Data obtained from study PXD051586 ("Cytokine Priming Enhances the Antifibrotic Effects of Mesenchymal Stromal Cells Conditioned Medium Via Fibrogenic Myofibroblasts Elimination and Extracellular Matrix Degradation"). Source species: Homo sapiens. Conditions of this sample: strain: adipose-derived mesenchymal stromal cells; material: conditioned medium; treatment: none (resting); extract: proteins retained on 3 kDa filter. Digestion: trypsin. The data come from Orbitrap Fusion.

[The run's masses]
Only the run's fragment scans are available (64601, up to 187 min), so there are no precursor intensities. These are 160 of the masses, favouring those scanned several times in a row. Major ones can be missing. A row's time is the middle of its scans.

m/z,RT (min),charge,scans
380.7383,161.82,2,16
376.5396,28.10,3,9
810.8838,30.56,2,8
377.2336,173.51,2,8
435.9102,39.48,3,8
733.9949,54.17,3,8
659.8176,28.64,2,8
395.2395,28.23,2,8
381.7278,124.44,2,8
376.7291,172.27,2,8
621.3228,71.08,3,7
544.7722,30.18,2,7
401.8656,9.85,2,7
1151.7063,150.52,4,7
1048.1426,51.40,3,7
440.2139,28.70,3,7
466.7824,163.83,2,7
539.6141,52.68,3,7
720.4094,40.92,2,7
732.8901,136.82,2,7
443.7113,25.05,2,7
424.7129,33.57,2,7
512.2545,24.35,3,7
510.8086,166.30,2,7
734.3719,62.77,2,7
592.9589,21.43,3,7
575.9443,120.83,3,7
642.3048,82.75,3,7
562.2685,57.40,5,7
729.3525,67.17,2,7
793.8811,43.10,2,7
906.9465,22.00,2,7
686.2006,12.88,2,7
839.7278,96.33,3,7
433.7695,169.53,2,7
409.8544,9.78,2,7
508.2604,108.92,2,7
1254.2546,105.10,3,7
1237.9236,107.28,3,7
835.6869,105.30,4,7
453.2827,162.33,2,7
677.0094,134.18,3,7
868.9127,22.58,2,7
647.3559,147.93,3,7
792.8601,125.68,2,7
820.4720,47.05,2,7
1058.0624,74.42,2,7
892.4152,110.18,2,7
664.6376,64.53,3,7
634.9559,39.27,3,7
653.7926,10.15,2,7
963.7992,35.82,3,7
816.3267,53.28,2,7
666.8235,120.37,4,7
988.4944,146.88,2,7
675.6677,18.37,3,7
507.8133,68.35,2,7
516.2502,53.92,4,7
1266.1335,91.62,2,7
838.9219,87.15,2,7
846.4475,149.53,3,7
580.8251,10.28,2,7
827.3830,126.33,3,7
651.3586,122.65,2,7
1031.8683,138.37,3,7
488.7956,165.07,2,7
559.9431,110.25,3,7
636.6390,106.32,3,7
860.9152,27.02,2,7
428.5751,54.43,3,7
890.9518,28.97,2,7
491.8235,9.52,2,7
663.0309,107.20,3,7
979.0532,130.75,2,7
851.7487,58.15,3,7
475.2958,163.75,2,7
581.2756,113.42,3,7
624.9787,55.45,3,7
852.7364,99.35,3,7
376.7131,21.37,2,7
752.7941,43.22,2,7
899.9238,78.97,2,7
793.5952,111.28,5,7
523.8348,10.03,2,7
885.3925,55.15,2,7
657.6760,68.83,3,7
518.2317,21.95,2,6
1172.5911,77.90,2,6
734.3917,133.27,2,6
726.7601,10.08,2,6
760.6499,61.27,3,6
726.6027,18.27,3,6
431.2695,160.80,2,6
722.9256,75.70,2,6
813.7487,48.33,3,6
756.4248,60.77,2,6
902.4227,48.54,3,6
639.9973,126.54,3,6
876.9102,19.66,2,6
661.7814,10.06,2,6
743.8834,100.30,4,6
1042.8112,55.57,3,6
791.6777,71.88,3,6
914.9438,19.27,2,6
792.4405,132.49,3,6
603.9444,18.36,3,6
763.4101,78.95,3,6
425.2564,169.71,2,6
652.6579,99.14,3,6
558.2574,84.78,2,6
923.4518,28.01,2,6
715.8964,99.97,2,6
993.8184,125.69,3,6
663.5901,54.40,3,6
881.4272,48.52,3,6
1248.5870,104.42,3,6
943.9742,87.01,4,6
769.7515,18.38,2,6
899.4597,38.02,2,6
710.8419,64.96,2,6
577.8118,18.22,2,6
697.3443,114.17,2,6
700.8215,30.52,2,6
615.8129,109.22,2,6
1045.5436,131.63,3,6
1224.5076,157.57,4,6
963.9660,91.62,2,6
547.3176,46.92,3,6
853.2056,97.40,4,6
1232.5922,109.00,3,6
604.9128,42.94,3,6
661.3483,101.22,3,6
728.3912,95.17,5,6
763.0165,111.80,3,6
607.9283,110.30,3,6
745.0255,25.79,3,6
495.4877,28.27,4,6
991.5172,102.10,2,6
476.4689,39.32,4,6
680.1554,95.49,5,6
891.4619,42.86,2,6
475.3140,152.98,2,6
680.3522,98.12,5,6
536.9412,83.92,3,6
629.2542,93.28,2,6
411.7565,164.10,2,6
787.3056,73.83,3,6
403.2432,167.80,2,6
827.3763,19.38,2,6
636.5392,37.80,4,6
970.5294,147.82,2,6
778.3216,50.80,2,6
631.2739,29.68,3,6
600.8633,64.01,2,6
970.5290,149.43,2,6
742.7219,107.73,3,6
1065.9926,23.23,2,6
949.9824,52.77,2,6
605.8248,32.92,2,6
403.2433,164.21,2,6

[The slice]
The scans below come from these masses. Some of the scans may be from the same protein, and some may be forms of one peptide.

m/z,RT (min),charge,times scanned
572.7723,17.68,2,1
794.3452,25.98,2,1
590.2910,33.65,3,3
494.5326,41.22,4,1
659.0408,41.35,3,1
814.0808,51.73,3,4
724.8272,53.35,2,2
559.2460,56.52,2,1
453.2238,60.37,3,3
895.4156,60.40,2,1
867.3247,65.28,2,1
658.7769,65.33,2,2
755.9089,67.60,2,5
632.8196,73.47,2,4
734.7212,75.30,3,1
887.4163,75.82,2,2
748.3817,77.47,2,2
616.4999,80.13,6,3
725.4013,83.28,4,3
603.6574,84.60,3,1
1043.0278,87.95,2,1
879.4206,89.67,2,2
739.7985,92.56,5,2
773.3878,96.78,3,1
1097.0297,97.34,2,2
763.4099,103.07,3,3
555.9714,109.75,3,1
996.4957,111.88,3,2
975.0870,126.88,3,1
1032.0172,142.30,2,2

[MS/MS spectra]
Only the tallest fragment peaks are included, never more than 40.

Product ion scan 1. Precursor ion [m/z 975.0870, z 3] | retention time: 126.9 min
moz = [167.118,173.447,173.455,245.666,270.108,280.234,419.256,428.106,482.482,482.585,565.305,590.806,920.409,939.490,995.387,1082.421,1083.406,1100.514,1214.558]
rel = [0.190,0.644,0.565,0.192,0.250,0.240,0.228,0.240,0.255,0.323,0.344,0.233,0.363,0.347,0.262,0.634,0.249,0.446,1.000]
Sequence: DPALC[Carboxymethyl]C[Carboxymethyl]YLSPGDEQVNC[Carboxymethyl]FNINYLR via the M+2 peak
Confidence in the match: highly likely, 90%
Competing matches: -
Protein: Extracellular matrix protein 1 (ECM1, Q16610)
Assignments: 1214.558 y9, 1082.421 b9, 1100.514 y8, 920.409 y15++, 939.490 y7, 565.305 y4, 995.387 b8, 270.108 int PGD

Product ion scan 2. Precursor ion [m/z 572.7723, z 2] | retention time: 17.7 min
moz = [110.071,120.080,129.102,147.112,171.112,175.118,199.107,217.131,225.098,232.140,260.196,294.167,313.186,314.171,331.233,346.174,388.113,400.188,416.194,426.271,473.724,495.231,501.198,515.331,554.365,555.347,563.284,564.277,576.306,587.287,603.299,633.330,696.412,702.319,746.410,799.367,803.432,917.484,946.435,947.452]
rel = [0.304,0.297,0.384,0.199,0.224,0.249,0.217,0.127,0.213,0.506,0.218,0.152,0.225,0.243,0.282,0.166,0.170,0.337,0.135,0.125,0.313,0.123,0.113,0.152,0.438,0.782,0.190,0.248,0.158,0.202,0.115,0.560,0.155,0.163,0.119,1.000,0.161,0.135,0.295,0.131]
Sequence: TPFPDSSTHR
Confidence in the match: more likely than not, 80%
Competing matches: something else - less likely, 20%
Protein: Plasminogen activator inhibitor 1 (SERPINE1, P05121), if the peptide is right
Assignments: 799.367 y7, 400.188 y7++, 473.724 y8++, 110.071 Imm-H, 120.080 Imm-F, 946.435 y8, 175.118 y1, 171.112 a2, 199.107 b2, 587.287 y5, 346.174 b3, 702.319 y6, 294.167 y2-H2O

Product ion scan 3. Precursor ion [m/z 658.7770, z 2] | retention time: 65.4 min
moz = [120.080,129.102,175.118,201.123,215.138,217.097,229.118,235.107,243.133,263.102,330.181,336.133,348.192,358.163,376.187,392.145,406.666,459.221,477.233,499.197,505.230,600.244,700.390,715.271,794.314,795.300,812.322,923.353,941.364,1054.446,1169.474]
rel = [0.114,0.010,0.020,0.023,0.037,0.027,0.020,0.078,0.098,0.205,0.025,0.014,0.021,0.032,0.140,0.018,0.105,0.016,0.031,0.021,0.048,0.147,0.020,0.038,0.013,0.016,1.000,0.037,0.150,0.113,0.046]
Sequence: FDLEPDTYC[Carboxymethyl]R
Confidence in the match: almost certain, 99%
Competing matches: -
Protein: Procollagen C-endopeptidase enhancer 1 (PCOLCE, Q15113)
Assignments: 812.322 y6, 263.102 b2, 941.364 y7, 600.244 y4, 376.187 b3, 120.080 Imm-F, 1054.446 y8, 406.666 y6++, 243.133 int LE, 235.107 a2, 505.230 b4, 1169.474 y9, 715.271 y5, 215.138 int LE-CO, 923.353 y7-H2O, 358.163 int DLE, 477.233 a4, 201.123 int DL-CO, 499.197 y3, 348.192 a3, 175.118 y1, 229.118 int DL, 795.300 y6-NH3, 336.133 y2, 794.314 y6-H2O

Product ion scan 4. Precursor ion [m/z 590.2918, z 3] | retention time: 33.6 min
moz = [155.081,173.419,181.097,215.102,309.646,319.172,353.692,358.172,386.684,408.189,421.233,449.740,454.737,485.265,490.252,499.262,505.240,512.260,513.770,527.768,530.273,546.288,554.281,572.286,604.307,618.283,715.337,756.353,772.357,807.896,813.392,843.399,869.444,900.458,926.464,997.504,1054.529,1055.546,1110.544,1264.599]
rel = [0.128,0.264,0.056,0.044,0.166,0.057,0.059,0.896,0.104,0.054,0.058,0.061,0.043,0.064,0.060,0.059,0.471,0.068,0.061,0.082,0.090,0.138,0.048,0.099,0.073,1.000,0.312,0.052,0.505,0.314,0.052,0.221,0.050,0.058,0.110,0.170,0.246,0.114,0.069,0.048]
Sequence: GFPGQDGLAGPK[Carboxymethyl]GAPGER
Confidence in the match: less likely, 30%
Competing matches: something else - more likely than not, 70%
Protein: Collagen alpha-1(II) chain (COL2A1, P02458), if the peptide is right
Assignments: 772.357 b8, 843.399 b9, 997.504 y10, 926.464 y9, 490.252 y10-H2O++, 499.262 y10++, 181.097 y3++, 869.444 y8, 454.737 y9-H2O++

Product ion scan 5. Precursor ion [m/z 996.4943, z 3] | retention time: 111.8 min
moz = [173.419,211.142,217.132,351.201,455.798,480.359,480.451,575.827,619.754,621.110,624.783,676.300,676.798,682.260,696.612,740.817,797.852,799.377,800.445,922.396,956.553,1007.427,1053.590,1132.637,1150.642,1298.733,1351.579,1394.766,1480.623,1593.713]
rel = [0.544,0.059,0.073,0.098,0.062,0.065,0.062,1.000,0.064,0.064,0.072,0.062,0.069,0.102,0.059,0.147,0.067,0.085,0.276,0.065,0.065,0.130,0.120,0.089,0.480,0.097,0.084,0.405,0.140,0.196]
Sequence: AC[Carboxymethyl]PSHQPDISSGLELPFPPGVPTLDNIK
Confidence in the match: highly likely, 90%
Competing matches: -
Protein: Extracellular matrix protein 1 (ECM1, Q16610)
Assignments: 575.827 y11++, 1150.642 y11, 1394.766 y13, 800.445 y7, 1593.713 b15, 740.817 b14++, 1480.623 b14, 1007.427 b9, 1053.590 y10, 682.260 b6, 351.201 int PPGV, 1132.637 y11-H2O, 1351.579 b13, 676.798 b13++ isotope, 956.553 y9, 619.754 b12++, 676.300 b13++, 211.142 int LP

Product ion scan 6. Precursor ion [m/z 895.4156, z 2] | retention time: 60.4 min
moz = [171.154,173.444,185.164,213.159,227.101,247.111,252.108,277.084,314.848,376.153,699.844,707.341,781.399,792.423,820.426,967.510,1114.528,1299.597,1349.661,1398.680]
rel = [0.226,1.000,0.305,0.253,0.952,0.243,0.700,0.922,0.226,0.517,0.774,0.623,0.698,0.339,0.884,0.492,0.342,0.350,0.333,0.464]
Sequence: HNPTGTVLFM[Oxidation]GQVM[Oxidation]EP
Confidence in the match: highly likely, 90%
Competing matches: -
Protein: Plasminogen activator inhibitor 1 (SERPINE1, P05121)
Assignments: 227.101 y2-H2O, 277.084 int M[Oxidation]E, 820.426 b8, 699.844 b13++, 252.108 b2, 707.341 b7, 376.153 int VM[Oxidation]E, 967.510 b9, 1398.680 b13, 1299.597 b12, 1114.528 b10, 185.164 int VL-CO, 213.159 int VL, 247.111 int VM[Oxidation]

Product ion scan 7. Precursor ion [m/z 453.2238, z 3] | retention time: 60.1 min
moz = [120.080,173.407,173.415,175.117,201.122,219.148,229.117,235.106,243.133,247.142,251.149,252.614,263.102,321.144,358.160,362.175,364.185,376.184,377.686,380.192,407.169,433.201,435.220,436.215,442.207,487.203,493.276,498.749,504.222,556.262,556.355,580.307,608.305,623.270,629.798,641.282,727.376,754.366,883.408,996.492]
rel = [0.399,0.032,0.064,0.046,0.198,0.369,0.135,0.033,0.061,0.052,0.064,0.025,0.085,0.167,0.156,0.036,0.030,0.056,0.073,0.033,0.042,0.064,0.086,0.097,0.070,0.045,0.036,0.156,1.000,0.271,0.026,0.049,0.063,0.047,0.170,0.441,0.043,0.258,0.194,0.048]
Sequence: VFDLELHPAC[Carboxymethyl]R
Confidence in the match: almost certain, 99%
Competing matches: -
Protein: Procollagen C-endopeptidase enhancer 1 (PCOLCE, Q15113)
Assignments: 504.222 y4, 641.282 y5, 120.080 Imm-F, 219.148 a2, 556.262 y9++, 754.366 y6, 201.122 int DL-CO, 883.408 y7, 629.798 y10++, 321.144 y5++, 358.160 int DLE, 498.749 y8++, 229.117 int DL, 263.102 int FD, 377.686 y6++, 442.207 y7++, 433.201 y7-H2O++, 251.149 int LH, 243.133 int LE, 376.184 int FDL, 247.142 b2, 996.492 y8, 175.117 y1, 407.169 y3, 493.276 int LELH, 235.106 int FD-CO, 380.192 int ELH, 252.614 y4++

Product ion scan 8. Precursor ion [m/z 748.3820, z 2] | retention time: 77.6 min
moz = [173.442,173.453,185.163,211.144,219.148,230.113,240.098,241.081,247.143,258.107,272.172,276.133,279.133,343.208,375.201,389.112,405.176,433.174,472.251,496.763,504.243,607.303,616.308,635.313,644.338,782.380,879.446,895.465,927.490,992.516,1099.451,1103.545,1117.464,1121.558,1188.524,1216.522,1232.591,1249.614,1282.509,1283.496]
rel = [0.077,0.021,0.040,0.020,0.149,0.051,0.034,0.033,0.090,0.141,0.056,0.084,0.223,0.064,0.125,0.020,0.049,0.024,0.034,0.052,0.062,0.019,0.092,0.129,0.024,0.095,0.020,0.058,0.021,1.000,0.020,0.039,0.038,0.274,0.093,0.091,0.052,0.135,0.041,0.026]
Sequence: VFQEPLFYEAPR
Confidence in the match: almost certain, 99%
Competing matches: -
Protein: Procathepsin L (CTSL, P07711)
Assignments: 992.516 y8, 1121.558 y9, 219.148 a2, 258.107 int QE, 1249.614 y10, 635.313 y5, 375.201 b3, 782.380 y6, 616.308 y10-H2O++, 247.143 b2, 276.133 int FQ, 343.208 y3, 504.243 b4, 895.465 y7, 272.172 y2, 496.763 y8++, 1232.591 y10-NH3, 230.113 int QE-CO, 405.176 int FQE, 1103.545 y9-H2O, 472.251 y4, 240.098 int QE-H2O, 211.144 int PL

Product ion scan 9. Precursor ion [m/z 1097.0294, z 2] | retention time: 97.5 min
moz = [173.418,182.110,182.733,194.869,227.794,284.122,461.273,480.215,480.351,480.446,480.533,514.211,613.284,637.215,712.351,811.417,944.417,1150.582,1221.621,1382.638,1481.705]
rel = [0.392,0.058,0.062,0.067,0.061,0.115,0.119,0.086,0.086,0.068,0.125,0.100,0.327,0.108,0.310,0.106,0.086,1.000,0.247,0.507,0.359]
Sequence: VPADTEVVC[Carboxymethyl]APPTAYIDFAR
Confidence in the match: highly likely, 90%
Competing matches: -
Protein: Triosephosphate isomerase (TPI1, P60174)
Assignments: 1150.582 y10, 1382.638 y12, 1481.705 y13, 613.284 b6, 712.351 b7, 1221.621 y11, 284.122 int PAD, 811.417 b8, 514.211 int PADTE

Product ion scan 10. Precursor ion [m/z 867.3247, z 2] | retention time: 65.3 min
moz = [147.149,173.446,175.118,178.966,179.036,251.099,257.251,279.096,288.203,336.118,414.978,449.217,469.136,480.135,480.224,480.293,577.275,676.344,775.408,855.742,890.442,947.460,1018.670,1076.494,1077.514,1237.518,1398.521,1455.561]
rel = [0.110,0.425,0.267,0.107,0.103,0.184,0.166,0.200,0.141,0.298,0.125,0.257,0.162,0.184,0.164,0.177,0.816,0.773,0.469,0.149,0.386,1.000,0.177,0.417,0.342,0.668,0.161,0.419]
Sequence: YDGC[Carboxymethyl]C[Carboxymethyl]EGDVVQC[Carboxymethyl]IR
Confidence in the match: almost certain, 99%
Competing matches: -
Protein: Afamin (AFM, P43652)
Assignments: 947.460 y8, 577.275 y4, 676.344 y5, 1237.518 y10, 775.408 y6, 1455.561 y12, 1076.494 y9, 890.442 y7, 336.118 b3, 175.118 y1, 449.217 y3, 279.096 b2, 251.099 a2, 1398.521 y11, 288.203 y2

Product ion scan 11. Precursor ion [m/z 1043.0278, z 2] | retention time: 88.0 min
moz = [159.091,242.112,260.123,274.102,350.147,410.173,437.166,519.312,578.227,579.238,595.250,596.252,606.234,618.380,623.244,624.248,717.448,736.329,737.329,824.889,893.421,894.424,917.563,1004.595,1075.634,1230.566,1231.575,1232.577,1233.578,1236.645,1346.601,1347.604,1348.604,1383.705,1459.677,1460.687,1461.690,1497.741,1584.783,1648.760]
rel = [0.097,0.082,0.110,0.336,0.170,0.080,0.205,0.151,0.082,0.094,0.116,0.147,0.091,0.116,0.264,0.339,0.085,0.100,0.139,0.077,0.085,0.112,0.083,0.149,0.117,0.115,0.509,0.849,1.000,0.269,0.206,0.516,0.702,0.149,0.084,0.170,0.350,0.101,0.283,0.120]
Sequence: TGTLQSNFC[Carboxymethyl]ASSLVVTATVK
Confidence in the match: almost certain, 99%
Competing matches: -
Protein: Procollagen C-endopeptidase enhancer 1 (PCOLCE, Q15113)
Assignments: 1584.783 y15, 1236.645 y12, 519.312 y5, 1004.595 y10, 1383.705 y13, 1075.634 y11, 618.380 y6, 260.123 b3, 717.448 y7, 917.563 y9, 242.112 b3-H2O

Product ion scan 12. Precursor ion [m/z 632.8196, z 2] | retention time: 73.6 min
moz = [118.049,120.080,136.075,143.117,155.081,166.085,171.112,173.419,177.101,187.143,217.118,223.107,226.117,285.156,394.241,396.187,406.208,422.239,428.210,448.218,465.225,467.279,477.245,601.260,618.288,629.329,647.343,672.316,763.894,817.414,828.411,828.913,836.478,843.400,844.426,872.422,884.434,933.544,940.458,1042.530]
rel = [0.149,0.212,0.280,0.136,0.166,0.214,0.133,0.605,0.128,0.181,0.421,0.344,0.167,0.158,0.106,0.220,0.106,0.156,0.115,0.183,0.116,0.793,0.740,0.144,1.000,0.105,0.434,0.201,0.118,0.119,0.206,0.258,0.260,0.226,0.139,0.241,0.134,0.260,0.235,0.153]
Sequence: GLPGPP[Oxidation]GPQGESR
Confidence in the match: less likely, 30%
Competing matches: something else - more likely than not, 70%
Protein: Collagen alpha-1(XII) chain (COL12A1, Q99715), if the peptide is right
Assignments: 940.458 y9, 843.400 y8, 448.218 y4, 422.239 b5, 143.117 a2, 171.112 b2, 817.414 b9

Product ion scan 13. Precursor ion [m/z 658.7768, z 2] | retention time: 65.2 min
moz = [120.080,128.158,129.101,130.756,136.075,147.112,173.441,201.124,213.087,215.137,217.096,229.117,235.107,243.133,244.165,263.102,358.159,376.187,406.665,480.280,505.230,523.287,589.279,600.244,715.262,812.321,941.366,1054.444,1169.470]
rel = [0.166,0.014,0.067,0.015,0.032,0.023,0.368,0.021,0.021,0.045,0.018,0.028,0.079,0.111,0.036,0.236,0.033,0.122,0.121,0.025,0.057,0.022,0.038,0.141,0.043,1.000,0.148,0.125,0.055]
The same precursor as scan 3 and at about the same time. The peaks in common include that scan's b4, y4, y5, y6, y6++, y7, y8 and y9.
Sequence: FDLEPDTYC[Carboxymethyl]R
Confidence in the match: almost certain, 99%
Competing matches: -
Protein: Procollagen C-endopeptidase enhancer 1 (PCOLCE, Q15113)
Assignments: 812.321 y6, 263.102 b2, 120.080 Imm-F, 941.366 y7, 600.244 y4, 1054.444 y8, 376.187 b3, 406.665 y6++, 243.133 int LE, 235.107 a2, 505.230 b4, 1169.470 y9, 215.137 int LE-CO, 715.262 y5, 358.159 int DLE, 136.075 Imm-Y, 229.117 int DL, 213.087 int PD, 201.124 int DL-CO

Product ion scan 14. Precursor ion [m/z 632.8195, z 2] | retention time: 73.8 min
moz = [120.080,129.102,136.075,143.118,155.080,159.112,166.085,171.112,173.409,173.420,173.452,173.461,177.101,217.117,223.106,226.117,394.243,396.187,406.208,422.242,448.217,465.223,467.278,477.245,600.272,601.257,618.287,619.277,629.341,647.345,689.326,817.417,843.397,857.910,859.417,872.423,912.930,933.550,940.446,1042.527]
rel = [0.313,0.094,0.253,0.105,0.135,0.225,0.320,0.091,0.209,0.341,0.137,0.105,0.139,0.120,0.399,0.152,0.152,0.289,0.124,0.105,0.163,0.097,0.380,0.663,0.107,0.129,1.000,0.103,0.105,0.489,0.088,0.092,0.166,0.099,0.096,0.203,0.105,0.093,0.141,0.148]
Sequence: GLPGPPGP[Oxidation]QGESR
Confidence in the match: less likely, 20%
Competing matches: GLPGPP[Oxidation]GPQGESR - less likely, 15%; something else - more likely than not, 65%
The fragments leave the site open.
Protein: Collagen alpha-1(XII) chain (COL12A1, Q99715), if the peptide is right
Assignments under the best match: 843.397 y8, 448.217 y4, 394.243 a5, 940.446 y9, 422.242 b5, 143.118 a2, 817.417 b9, 171.112 b2, 689.326 y6

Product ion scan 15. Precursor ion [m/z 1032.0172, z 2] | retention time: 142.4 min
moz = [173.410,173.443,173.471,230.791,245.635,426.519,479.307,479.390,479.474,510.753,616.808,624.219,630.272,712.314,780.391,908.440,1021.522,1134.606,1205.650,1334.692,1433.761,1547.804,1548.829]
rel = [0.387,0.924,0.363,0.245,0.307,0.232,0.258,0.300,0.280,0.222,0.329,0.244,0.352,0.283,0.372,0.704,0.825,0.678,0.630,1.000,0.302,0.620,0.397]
Sequence: SDLEANVEALIQETDFLR
Confidence in the match: highly likely, 90%
Competing matches: -
Assignments: 1334.692 y11, 1021.522 y8, 908.440 y7, 1134.606 y9, 1205.650 y10, 1547.804 y13, 780.391 y6, 630.272 b6, 1433.761 y12, 712.314 b7-NH3

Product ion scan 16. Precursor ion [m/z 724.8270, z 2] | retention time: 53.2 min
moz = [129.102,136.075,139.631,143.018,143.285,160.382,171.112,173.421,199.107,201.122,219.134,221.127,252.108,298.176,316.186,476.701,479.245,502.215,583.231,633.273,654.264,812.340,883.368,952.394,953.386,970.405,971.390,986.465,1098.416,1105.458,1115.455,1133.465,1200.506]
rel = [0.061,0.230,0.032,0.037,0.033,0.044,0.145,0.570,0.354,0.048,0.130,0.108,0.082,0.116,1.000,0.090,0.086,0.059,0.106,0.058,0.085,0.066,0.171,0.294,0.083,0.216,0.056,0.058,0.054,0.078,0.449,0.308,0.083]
Sequence: NHC[Carboxymethyl]GIASAASYPTV
Confidence in the match: almost certain, 99%
Competing matches: -
Protein: Procathepsin L (CTSL, P07711)
Assignments: 316.186 y3, 1115.455 b11-H2O, 199.107 int PT, 1133.465 b11, 952.394 b10-H2O, 136.075 Imm-Y, 970.405 b10, 883.368 b9, 171.112 int GI, 219.134 y2, 298.176 y3-H2O, 583.231 b5, 476.701 b10-H2O++, 479.245 y4, 654.264 b6, 953.386 b10-NH3, 252.108 b2, 812.340 b8, 201.122 y2-H2O

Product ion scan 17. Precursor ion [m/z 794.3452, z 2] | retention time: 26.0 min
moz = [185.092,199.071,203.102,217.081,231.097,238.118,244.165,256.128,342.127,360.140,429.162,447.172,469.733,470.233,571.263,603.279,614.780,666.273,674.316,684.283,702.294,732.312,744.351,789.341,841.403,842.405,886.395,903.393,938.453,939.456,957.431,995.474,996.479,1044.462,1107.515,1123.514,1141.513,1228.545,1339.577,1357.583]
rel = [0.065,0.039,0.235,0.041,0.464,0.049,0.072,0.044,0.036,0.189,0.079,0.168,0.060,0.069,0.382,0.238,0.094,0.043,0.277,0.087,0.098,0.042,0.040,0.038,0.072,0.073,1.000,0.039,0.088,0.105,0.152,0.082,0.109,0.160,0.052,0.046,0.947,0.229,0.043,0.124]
Sequence: TEESPSAPDAPTC[Carboxymethyl]PK
Confidence in the match: almost certain, 99%
Competing matches: -
Protein: Procollagen C-endopeptidase enhancer 1 (PCOLCE, Q15113)
Assignments: 886.395 y8, 1141.513 y11, 231.097 b2, 571.263 y11++, 674.316 y6, 603.279 y5, 203.102 a2, 1228.545 y12, 360.140 b3, 447.172 b4, 1044.462 y10, 957.431 y9, 1357.583 y13, 702.294 b7, 614.780 y12++, 684.283 b7-H2O, 429.162 b4-H2O, 244.165 y2, 185.092 int SP, 238.118 int PSA-H2O, 1123.514 y11-H2O, 256.128 int PSA, 1339.577 y13-H2O, 217.081 int ES, 199.071 int ES-H2O, 789.341 y7, 342.127 b3-H2O

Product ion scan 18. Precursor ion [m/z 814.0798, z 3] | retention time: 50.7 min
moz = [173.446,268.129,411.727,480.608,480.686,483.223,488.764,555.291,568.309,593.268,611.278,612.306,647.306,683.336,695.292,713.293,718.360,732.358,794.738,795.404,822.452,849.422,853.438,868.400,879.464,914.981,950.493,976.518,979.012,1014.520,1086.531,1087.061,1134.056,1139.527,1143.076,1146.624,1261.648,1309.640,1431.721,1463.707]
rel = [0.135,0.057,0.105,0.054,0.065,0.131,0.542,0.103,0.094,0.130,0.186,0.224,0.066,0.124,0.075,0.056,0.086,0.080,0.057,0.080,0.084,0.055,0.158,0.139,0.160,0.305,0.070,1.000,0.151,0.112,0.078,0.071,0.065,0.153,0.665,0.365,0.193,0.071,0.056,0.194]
Sequence: GPSGLAGPKGANGDPGRPGEPGLPGAR via the M+1 peak
Confidence in the match: less likely, 35%
Competing matches: something else - more likely than not, 65%
Protein: Collagen alpha-1(II) chain (COL2A1, P02458), if the peptide is right
Assignments: 1143.076 y25++, 853.438 y9, 979.012 y21++, 1014.520 y22++, 411.727 b10++, 822.452 b10, 950.493 y10

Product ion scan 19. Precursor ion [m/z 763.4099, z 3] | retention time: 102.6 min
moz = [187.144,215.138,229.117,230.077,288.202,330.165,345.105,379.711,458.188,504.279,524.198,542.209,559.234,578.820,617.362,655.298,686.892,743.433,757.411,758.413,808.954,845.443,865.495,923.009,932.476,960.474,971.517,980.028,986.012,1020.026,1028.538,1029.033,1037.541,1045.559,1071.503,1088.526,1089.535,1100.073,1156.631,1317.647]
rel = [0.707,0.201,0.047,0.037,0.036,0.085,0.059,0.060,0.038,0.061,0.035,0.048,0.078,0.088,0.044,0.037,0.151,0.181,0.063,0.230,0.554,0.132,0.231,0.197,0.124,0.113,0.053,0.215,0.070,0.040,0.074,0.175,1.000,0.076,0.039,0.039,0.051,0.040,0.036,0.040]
Sequence: no confident match

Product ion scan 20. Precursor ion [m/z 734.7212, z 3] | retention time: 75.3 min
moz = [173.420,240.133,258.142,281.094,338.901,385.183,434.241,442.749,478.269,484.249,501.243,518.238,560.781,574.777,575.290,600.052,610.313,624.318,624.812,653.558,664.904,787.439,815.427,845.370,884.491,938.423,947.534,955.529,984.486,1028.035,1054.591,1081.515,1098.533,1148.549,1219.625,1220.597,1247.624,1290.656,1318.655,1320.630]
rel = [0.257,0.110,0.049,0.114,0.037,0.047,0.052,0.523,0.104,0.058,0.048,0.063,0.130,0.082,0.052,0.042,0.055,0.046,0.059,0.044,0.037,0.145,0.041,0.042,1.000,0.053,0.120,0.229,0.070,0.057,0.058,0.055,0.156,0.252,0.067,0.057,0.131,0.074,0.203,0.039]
Sequence: FC[Carboxymethyl]GTFRPAPLVAPGNQVTLR
Confidence in the match: highly likely, 90%
Competing matches: -
Protein: Procollagen C-endopeptidase enhancer 1 (PCOLCE, Q15113)
Assignments: 884.491 y8, 442.749 y8++, 1148.549 b10, 955.529 y9, 1318.655 b12, 787.439 y7, 1247.624 b11, 947.534 y18++, 281.094 a2, 478.269 y9++, 574.777 b10++, 1290.656 a12, 1219.625 a11, 518.238 b9++, 1054.591 y10, 1028.035 y19++, 938.423 b8, 434.241 y8-NH3++, 624.318 b11++

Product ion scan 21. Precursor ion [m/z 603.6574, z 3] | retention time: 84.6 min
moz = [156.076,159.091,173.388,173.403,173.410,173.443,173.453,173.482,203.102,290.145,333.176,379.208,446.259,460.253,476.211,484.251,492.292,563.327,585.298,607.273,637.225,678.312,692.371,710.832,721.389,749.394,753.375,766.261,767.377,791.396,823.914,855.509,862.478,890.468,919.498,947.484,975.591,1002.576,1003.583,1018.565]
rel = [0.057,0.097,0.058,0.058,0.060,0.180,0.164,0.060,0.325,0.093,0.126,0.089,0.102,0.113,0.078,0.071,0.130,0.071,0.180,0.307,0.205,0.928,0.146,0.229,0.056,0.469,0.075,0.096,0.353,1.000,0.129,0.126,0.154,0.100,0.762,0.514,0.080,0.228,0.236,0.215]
Sequence: VAHALAEGLGVIAC[Carboxymethyl]IGEK
Confidence in the match: almost certain, 99%
Competing matches: -
Protein: Triosephosphate isomerase (TPI1, P60174)
Assignments: 791.396 y7, 678.312 y6, 919.498 b10, 947.484 y9, 749.394 b8, 607.273 y5, 1018.565 b11, 862.478 b9, 692.371 b7, 492.292 b5, 333.176 y3, 460.253 b10++, 446.259 y4, 890.468 y8, 379.208 b4, 563.327 b6

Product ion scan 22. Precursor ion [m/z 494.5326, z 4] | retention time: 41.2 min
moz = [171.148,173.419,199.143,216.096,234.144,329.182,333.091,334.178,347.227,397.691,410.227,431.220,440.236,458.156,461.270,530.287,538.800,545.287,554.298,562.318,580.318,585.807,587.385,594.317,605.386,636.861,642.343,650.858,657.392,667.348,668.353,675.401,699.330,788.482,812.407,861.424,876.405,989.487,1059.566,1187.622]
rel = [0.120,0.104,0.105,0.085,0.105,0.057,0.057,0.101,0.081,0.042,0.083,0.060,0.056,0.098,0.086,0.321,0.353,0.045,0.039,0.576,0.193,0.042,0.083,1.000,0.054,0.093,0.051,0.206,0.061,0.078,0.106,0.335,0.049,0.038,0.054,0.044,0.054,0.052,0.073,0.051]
Sequence: VVLHRPNQDQILTNLSK
Confidence in the match: almost certain, 99%
Competing matches: -
Protein: Procollagen C-endopeptidase enhancer 1 (PCOLCE, Q15113)
Assignments: 594.317 b10++, 562.318 y5, 675.401 y6, 530.287 b9++, 650.858 b11++, 580.318 y10++, 171.148 a2, 234.144 y2, 199.143 b2, 461.270 y4, 216.096 int TN, 347.227 y3, 1059.566 b9, 657.392 y6-H2O, 329.182 int LTN, 605.386 b5, 1187.622 b10, 642.343 b11-NH3++, 545.287 y5-NH3, 585.807 b10-NH3++, 788.482 y7

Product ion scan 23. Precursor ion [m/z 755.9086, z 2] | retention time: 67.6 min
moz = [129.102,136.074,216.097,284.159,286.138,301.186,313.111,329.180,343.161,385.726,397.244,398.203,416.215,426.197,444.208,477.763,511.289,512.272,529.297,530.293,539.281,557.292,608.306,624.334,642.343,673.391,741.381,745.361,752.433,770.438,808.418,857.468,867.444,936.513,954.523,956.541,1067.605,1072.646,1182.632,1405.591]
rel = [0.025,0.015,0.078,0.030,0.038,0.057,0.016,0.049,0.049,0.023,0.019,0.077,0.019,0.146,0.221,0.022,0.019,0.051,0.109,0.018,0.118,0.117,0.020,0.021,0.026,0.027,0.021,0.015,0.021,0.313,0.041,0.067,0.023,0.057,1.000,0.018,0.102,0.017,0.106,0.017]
Sequence: TGGLDLPSPPTGASLK
Confidence in the match: highly likely, 90%
Competing matches: -
Protein: Procollagen C-endopeptidase enhancer 1 (PCOLCE, Q15113)
Assignments: 954.523 y10, 770.438 y8, 444.208 b5, 426.197 b5-H2O, 539.281 b6-H2O, 557.292 b6, 529.297 a6, 1182.632 y12, 1067.605 y11, 216.097 b3, 857.468 y9, 301.186 a4, 936.513 y10-H2O, 343.161 int GGLD, 329.180 b4, 286.138 int GLD, 673.391 y7, 129.102 y1-H2O, 385.726 y8++, 477.763 y10++, 741.381 b8, 752.433 y8-H2O, 416.215 a5

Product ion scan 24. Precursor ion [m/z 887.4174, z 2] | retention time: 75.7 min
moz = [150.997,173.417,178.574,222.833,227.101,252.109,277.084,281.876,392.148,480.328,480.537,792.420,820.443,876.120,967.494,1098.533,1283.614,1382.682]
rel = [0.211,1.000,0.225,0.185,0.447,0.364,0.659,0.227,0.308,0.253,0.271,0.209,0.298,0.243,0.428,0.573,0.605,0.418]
Against scan 6, the neutral mass is about 16.00 Da lighter. The peaks in common include that scan's b2 and b9. Shifted by that mass: scan 6's b10 to 1098.533, b12 to 1283.614, b13 to 1382.682.
Sequence: HNPTGTVLFMGQVM[Oxidation]EP
Confidence in the match: highly likely, 90%
Competing matches: -
Protein: Plasminogen activator inhibitor 1 (SERPINE1, P05121)
Assignments: 277.084 int M[Oxidation]E, 1283.614 b12, 1098.533 b10, 227.101 y2-H2O, 967.494 b9, 1382.682 b13, 252.109 b2, 392.148 y3

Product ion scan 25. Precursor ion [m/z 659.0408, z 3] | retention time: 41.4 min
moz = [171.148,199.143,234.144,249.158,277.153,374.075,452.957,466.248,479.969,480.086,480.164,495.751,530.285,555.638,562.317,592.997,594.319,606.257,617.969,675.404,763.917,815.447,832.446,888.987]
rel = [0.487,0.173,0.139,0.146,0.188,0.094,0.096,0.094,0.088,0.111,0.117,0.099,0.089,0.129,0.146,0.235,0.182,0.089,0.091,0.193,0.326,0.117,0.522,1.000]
Same neutral mass as scan 22, at another charge and at about the same time. Shared peaks include scan 22's b2, b9++, b10++, y2, y5 and y6.
Sequence: VVLHRPNQDQILTNLSK
Confidence in the match: almost certain, 99%
Competing matches: -
Protein: Procollagen C-endopeptidase enhancer 1 (PCOLCE, Q15113)
Assignments: 888.987 y15++, 832.446 y14++, 171.148 a2, 763.917 y13++, 592.997 y15+++, 675.404 y6, 594.319 b10++, 199.143 b2, 562.317 y5, 234.144 y2, 530.285 b9++

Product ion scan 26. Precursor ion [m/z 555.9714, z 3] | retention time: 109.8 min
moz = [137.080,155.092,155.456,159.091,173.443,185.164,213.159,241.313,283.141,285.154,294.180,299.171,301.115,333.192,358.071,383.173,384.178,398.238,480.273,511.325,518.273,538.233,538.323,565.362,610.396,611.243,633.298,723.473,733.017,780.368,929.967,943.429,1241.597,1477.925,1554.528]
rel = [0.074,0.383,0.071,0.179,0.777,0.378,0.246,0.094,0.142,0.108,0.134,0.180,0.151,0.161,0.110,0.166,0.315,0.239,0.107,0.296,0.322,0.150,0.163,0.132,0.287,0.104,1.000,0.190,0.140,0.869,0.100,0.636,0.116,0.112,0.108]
Sequence: LVLVNALYFN[Deamidated]GQWK
Confidence in the match: almost certain, 99%
Competing matches: -
Protein: Plasminogen activator inhibitor 1 (SERPINE1, P05121)
Assignments: 633.298 y5, 780.368 y6, 943.429 y7, 185.164 a2, 518.273 y4, 610.396 b6, 213.159 b2, 398.238 int LVNA, 723.473 b7, 299.171 int NAL, 159.091 Imm-W, 333.192 y2, 301.115 int N[Deamidated]GQ, 1241.597 y10, 285.154 int VNA

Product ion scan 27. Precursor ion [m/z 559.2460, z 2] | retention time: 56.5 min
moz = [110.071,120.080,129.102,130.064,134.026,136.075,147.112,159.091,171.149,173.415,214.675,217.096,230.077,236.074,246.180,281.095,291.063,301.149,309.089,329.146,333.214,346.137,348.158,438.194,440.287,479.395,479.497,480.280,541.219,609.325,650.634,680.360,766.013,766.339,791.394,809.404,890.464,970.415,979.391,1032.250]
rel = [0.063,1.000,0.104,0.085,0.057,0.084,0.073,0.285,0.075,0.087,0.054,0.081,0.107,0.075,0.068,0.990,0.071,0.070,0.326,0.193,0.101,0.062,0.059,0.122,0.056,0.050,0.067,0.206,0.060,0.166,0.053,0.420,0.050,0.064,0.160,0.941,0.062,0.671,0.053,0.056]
Sequence: FC[Carboxymethyl]EAEFSVK
Confidence in the match: almost certain, 99%
Competing matches: -
Protein: Extracellular matrix protein 1 (ECM1, Q16610)
Assignments: 120.080 Imm-F, 281.095 a2, 809.404 y7, 970.415 y8, 680.360 y6, 309.089 b2, 480.280 y4, 609.325 y5, 791.394 y7-H2O, 129.102 y1-H2O, 333.214 y3, 147.112 y1, 291.063 int C[Carboxymethyl]E, 246.180 y2

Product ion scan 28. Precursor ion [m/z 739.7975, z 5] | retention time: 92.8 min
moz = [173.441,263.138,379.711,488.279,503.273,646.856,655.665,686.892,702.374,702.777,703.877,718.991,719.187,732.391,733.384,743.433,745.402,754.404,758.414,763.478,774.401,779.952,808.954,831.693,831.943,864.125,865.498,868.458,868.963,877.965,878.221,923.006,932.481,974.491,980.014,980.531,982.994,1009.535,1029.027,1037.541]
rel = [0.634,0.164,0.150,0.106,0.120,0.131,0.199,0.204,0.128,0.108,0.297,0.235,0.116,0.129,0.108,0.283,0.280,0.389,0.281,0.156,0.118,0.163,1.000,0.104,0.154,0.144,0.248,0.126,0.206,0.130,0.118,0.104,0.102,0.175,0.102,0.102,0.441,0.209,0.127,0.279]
Sequence: none found

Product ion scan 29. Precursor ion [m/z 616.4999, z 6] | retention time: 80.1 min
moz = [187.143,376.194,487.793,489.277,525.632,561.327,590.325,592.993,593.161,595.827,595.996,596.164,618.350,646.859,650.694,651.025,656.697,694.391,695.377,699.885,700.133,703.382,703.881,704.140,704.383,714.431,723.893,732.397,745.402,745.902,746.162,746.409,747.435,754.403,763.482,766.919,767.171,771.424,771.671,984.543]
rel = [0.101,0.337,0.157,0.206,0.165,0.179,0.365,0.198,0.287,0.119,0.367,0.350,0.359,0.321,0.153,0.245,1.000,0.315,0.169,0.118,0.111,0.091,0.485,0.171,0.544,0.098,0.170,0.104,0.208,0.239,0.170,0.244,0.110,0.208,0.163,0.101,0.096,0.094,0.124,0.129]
Sequence: FELTGIPPAPRGVPQIEVTFDIDANGILNVSAVDK via the M+1 peak
Confidence in the match: about even, 45%
Competing matches: something else - about even, 55%
Protein: Heat shock cognate 71 kDa protein (HSPA8, P11142), if the peptide is right
Assignments: 590.325 b11++, 618.350 y6, 732.397 y7

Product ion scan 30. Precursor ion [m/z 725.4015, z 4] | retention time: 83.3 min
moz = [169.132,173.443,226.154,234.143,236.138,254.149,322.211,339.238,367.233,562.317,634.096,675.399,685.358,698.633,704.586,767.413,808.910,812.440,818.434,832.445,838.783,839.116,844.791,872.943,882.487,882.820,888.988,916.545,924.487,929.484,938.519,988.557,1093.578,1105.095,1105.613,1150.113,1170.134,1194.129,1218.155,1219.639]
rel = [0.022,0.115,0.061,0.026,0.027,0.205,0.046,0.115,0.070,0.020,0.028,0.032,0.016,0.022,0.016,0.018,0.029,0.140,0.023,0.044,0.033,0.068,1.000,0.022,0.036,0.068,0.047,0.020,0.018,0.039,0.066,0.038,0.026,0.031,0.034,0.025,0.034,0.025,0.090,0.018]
Relative to scan 22, the neutral mass is about 923.48 Da heavier. Recurring here: scan 22's y2, y5 and y6.
Sequence: GPVLPPESFVVLHRPNQDQILTNLSK
Confidence in the match: highly likely, 90%
Competing matches: -
Protein: Procollagen C-endopeptidase enhancer 1 (PCOLCE, Q15113)
Assignments: 844.791 y22+++, 254.149 b3, 812.440 y21+++, 339.238 a4, 1218.155 y21++, 367.233 b4, 882.820 y23+++ isotope, 938.519 y16++, 226.154 a3, 888.988 y15++, 832.445 y14++, 882.487 y23+++, 675.399 y6, 1105.095 y19++, 236.138 b3-H2O, 234.143 y2, 916.545 y8, 562.317 y5, 924.487 b9

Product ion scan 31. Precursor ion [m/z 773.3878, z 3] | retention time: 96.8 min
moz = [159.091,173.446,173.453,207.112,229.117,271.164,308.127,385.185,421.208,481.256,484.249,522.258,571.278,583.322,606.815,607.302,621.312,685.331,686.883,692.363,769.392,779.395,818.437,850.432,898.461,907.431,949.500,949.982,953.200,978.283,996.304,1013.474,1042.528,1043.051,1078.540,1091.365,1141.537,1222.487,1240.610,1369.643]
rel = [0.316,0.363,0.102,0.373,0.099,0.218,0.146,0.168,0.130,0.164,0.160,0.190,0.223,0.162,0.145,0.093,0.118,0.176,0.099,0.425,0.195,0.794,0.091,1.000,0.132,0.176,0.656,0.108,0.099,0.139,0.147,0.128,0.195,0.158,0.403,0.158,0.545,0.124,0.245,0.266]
Sequence: AYWQVHLDQVEVASGLTLC[Carboxymethyl]K
Confidence in the match: almost certain, 99%
Competing matches: -
Protein: Cathepsin D (CTSD, P07339)
Assignments: 850.432 y8, 779.395 y7, 949.500 y9, 1141.537 b9, 692.363 y6, 1078.540 y10, 207.112 a2, 159.091 Imm-W, 1369.643 b11, 1240.610 b10, 571.278 b9++, 1042.528 y18++, 522.258 y4, 685.331 b11++, 308.127 y2, 898.461 b7, 421.208 y3, 1013.474 b8, 229.117 int LD

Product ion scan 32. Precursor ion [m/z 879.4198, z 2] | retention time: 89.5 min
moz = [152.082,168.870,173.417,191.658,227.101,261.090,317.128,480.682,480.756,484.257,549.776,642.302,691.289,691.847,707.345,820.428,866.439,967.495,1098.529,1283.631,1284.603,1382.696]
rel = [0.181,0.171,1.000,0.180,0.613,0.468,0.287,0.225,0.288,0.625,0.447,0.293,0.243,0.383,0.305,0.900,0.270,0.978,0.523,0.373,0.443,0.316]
Compared with scan 24, the neutral mass is about 16.00 Da lighter. Recurring here: scan 24's b9, b10, b12 and b13.
Sequence: HNPTGTVLFMGQVMEP
Confidence in the match: highly likely, 90%
Competing matches: -
Protein: Plasminogen activator inhibitor 1 (SERPINE1, P05121)
Assignments: 967.495 b9, 820.428 b8, 484.257 b9++, 227.101 y2-H2O, 1098.529 b10, 261.090 int ME, 549.776 b10++, 691.847 b13++, 1283.631 b12, 1382.696 b13, 707.345 b7, 642.302 b12++, 317.128 int MGQ

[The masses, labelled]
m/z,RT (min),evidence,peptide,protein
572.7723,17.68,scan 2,TPFPDSSTHR (uncertain),"SERPINE1, if the peptide is right"
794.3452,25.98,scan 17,TEESPSAPDAPTC[Carboxymethyl]PK,PCOLCE
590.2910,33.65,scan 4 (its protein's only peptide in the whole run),GFPGQDGLAGPK[Carboxymethyl]GAPGER (only a guess),"COL2A1, if the peptide is right (rests on one peptide)"
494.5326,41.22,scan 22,VVLHRPNQDQILTNLSK,PCOLCE
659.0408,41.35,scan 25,VVLHRPNQDQILTNLSK,PCOLCE
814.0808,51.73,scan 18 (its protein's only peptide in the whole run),GPSGLAGPKGANGDPGRPGEPGLPGAR via the M+1 peak (only a guess),"COL2A1, if the peptide is right (rests on one peptide)"
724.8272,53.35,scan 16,NHC[Carboxymethyl]GIASAASYPTV,CTSL
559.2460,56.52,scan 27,FC[Carboxymethyl]EAEFSVK,ECM1
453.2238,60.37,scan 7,VFDLELHPAC[Carboxymethyl]R,PCOLCE
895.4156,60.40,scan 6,HNPTGTVLFM[Oxidation]GQVM[Oxidation]EP,SERPINE1
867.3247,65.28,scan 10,YDGC[Carboxymethyl]C[Carboxymethyl]EGDVVQC[Carboxymethyl]IR,AFM
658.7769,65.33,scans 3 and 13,FDLEPDTYC[Carboxymethyl]R,PCOLCE
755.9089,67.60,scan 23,TGGLDLPSPPTGASLK,PCOLCE
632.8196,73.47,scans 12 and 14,GLPGPP[Oxidation]GPQGESR (only a guess),"COL12A1, if the peptide is right"
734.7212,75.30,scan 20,FC[Carboxymethyl]GTFRPAPLVAPGNQVTLR,PCOLCE
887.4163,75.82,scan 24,HNPTGTVLFMGQVM[Oxidation]EP,SERPINE1
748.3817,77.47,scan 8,VFQEPLFYEAPR,CTSL
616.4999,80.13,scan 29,FELTGIPPAPRGVPQIEVTFDIDANGILNVSAVDK via the M+1 peak (only a guess),"HSPA8, if the peptide is right"
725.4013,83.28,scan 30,GPVLPPESFVVLHRPNQDQILTNLSK,PCOLCE
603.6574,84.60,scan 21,VAHALAEGLGVIAC[Carboxymethyl]IGEK,TPI1
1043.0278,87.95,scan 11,TGTLQSNFC[Carboxymethyl]ASSLVVTATVK,PCOLCE
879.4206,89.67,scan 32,HNPTGTVLFMGQVMEP,SERPINE1
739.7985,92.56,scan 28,unknown,-
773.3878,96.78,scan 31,AYWQVHLDQVEVASGLTLC[Carboxymethyl]K,CTSD
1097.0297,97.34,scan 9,VPADTEVVC[Carboxymethyl]APPTAYIDFAR,TPI1
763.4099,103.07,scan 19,unknown,-
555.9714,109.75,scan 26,LVLVNALYFN[Deamidated]GQWK,SERPINE1
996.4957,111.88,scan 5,AC[Carboxymethyl]PSHQPDISSGLELPFPPGVPTLDNIK,ECM1
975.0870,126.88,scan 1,DPALC[Carboxymethyl]C[Carboxymethyl]YLSPGDEQVNC[Carboxymethyl]FNINYLR via the M+2 peak,ECM1
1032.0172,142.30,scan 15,SDLEANVEALIQETDFLR,-

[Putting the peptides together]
- Scans 1, 5 and 27: 3 peptides of Extracellular matrix protein 1 (ECM1, Q16610). These scans cover residues 244-252, 283-310 and 482-505 of its 540 residues.
- Scans 3, 7, 11, 13, 17, 20, 22, 23, 25 and 30: 8 peptides of Procollagen C-endopeptidase enhancer 1 (PCOLCE, Q15113). These scans cover residues 81-91, 111-130, 205-214, 306-320, 325-344, 366-381 and 409-434 of its 449 residues.
- Scans 6, 24, 26 and 32: 2 peptides of Plasminogen activator inhibitor 1 (SERPINE1, P05121). These scans cover residues 186-199 and 387-402 of its 402 residues. Scan 2 may belong here too.
- Scans 8 and 16: 2 peptides of Procathepsin L (CTSL, P07711). These scans cover residues 105-116 and 320-333 of its 333 residues.
- Scans 9 and 21: 2 peptides of Triosephosphate isomerase (TPI1, P60174). These scans cover residues 34-53 and 114-131 of its 249 residues.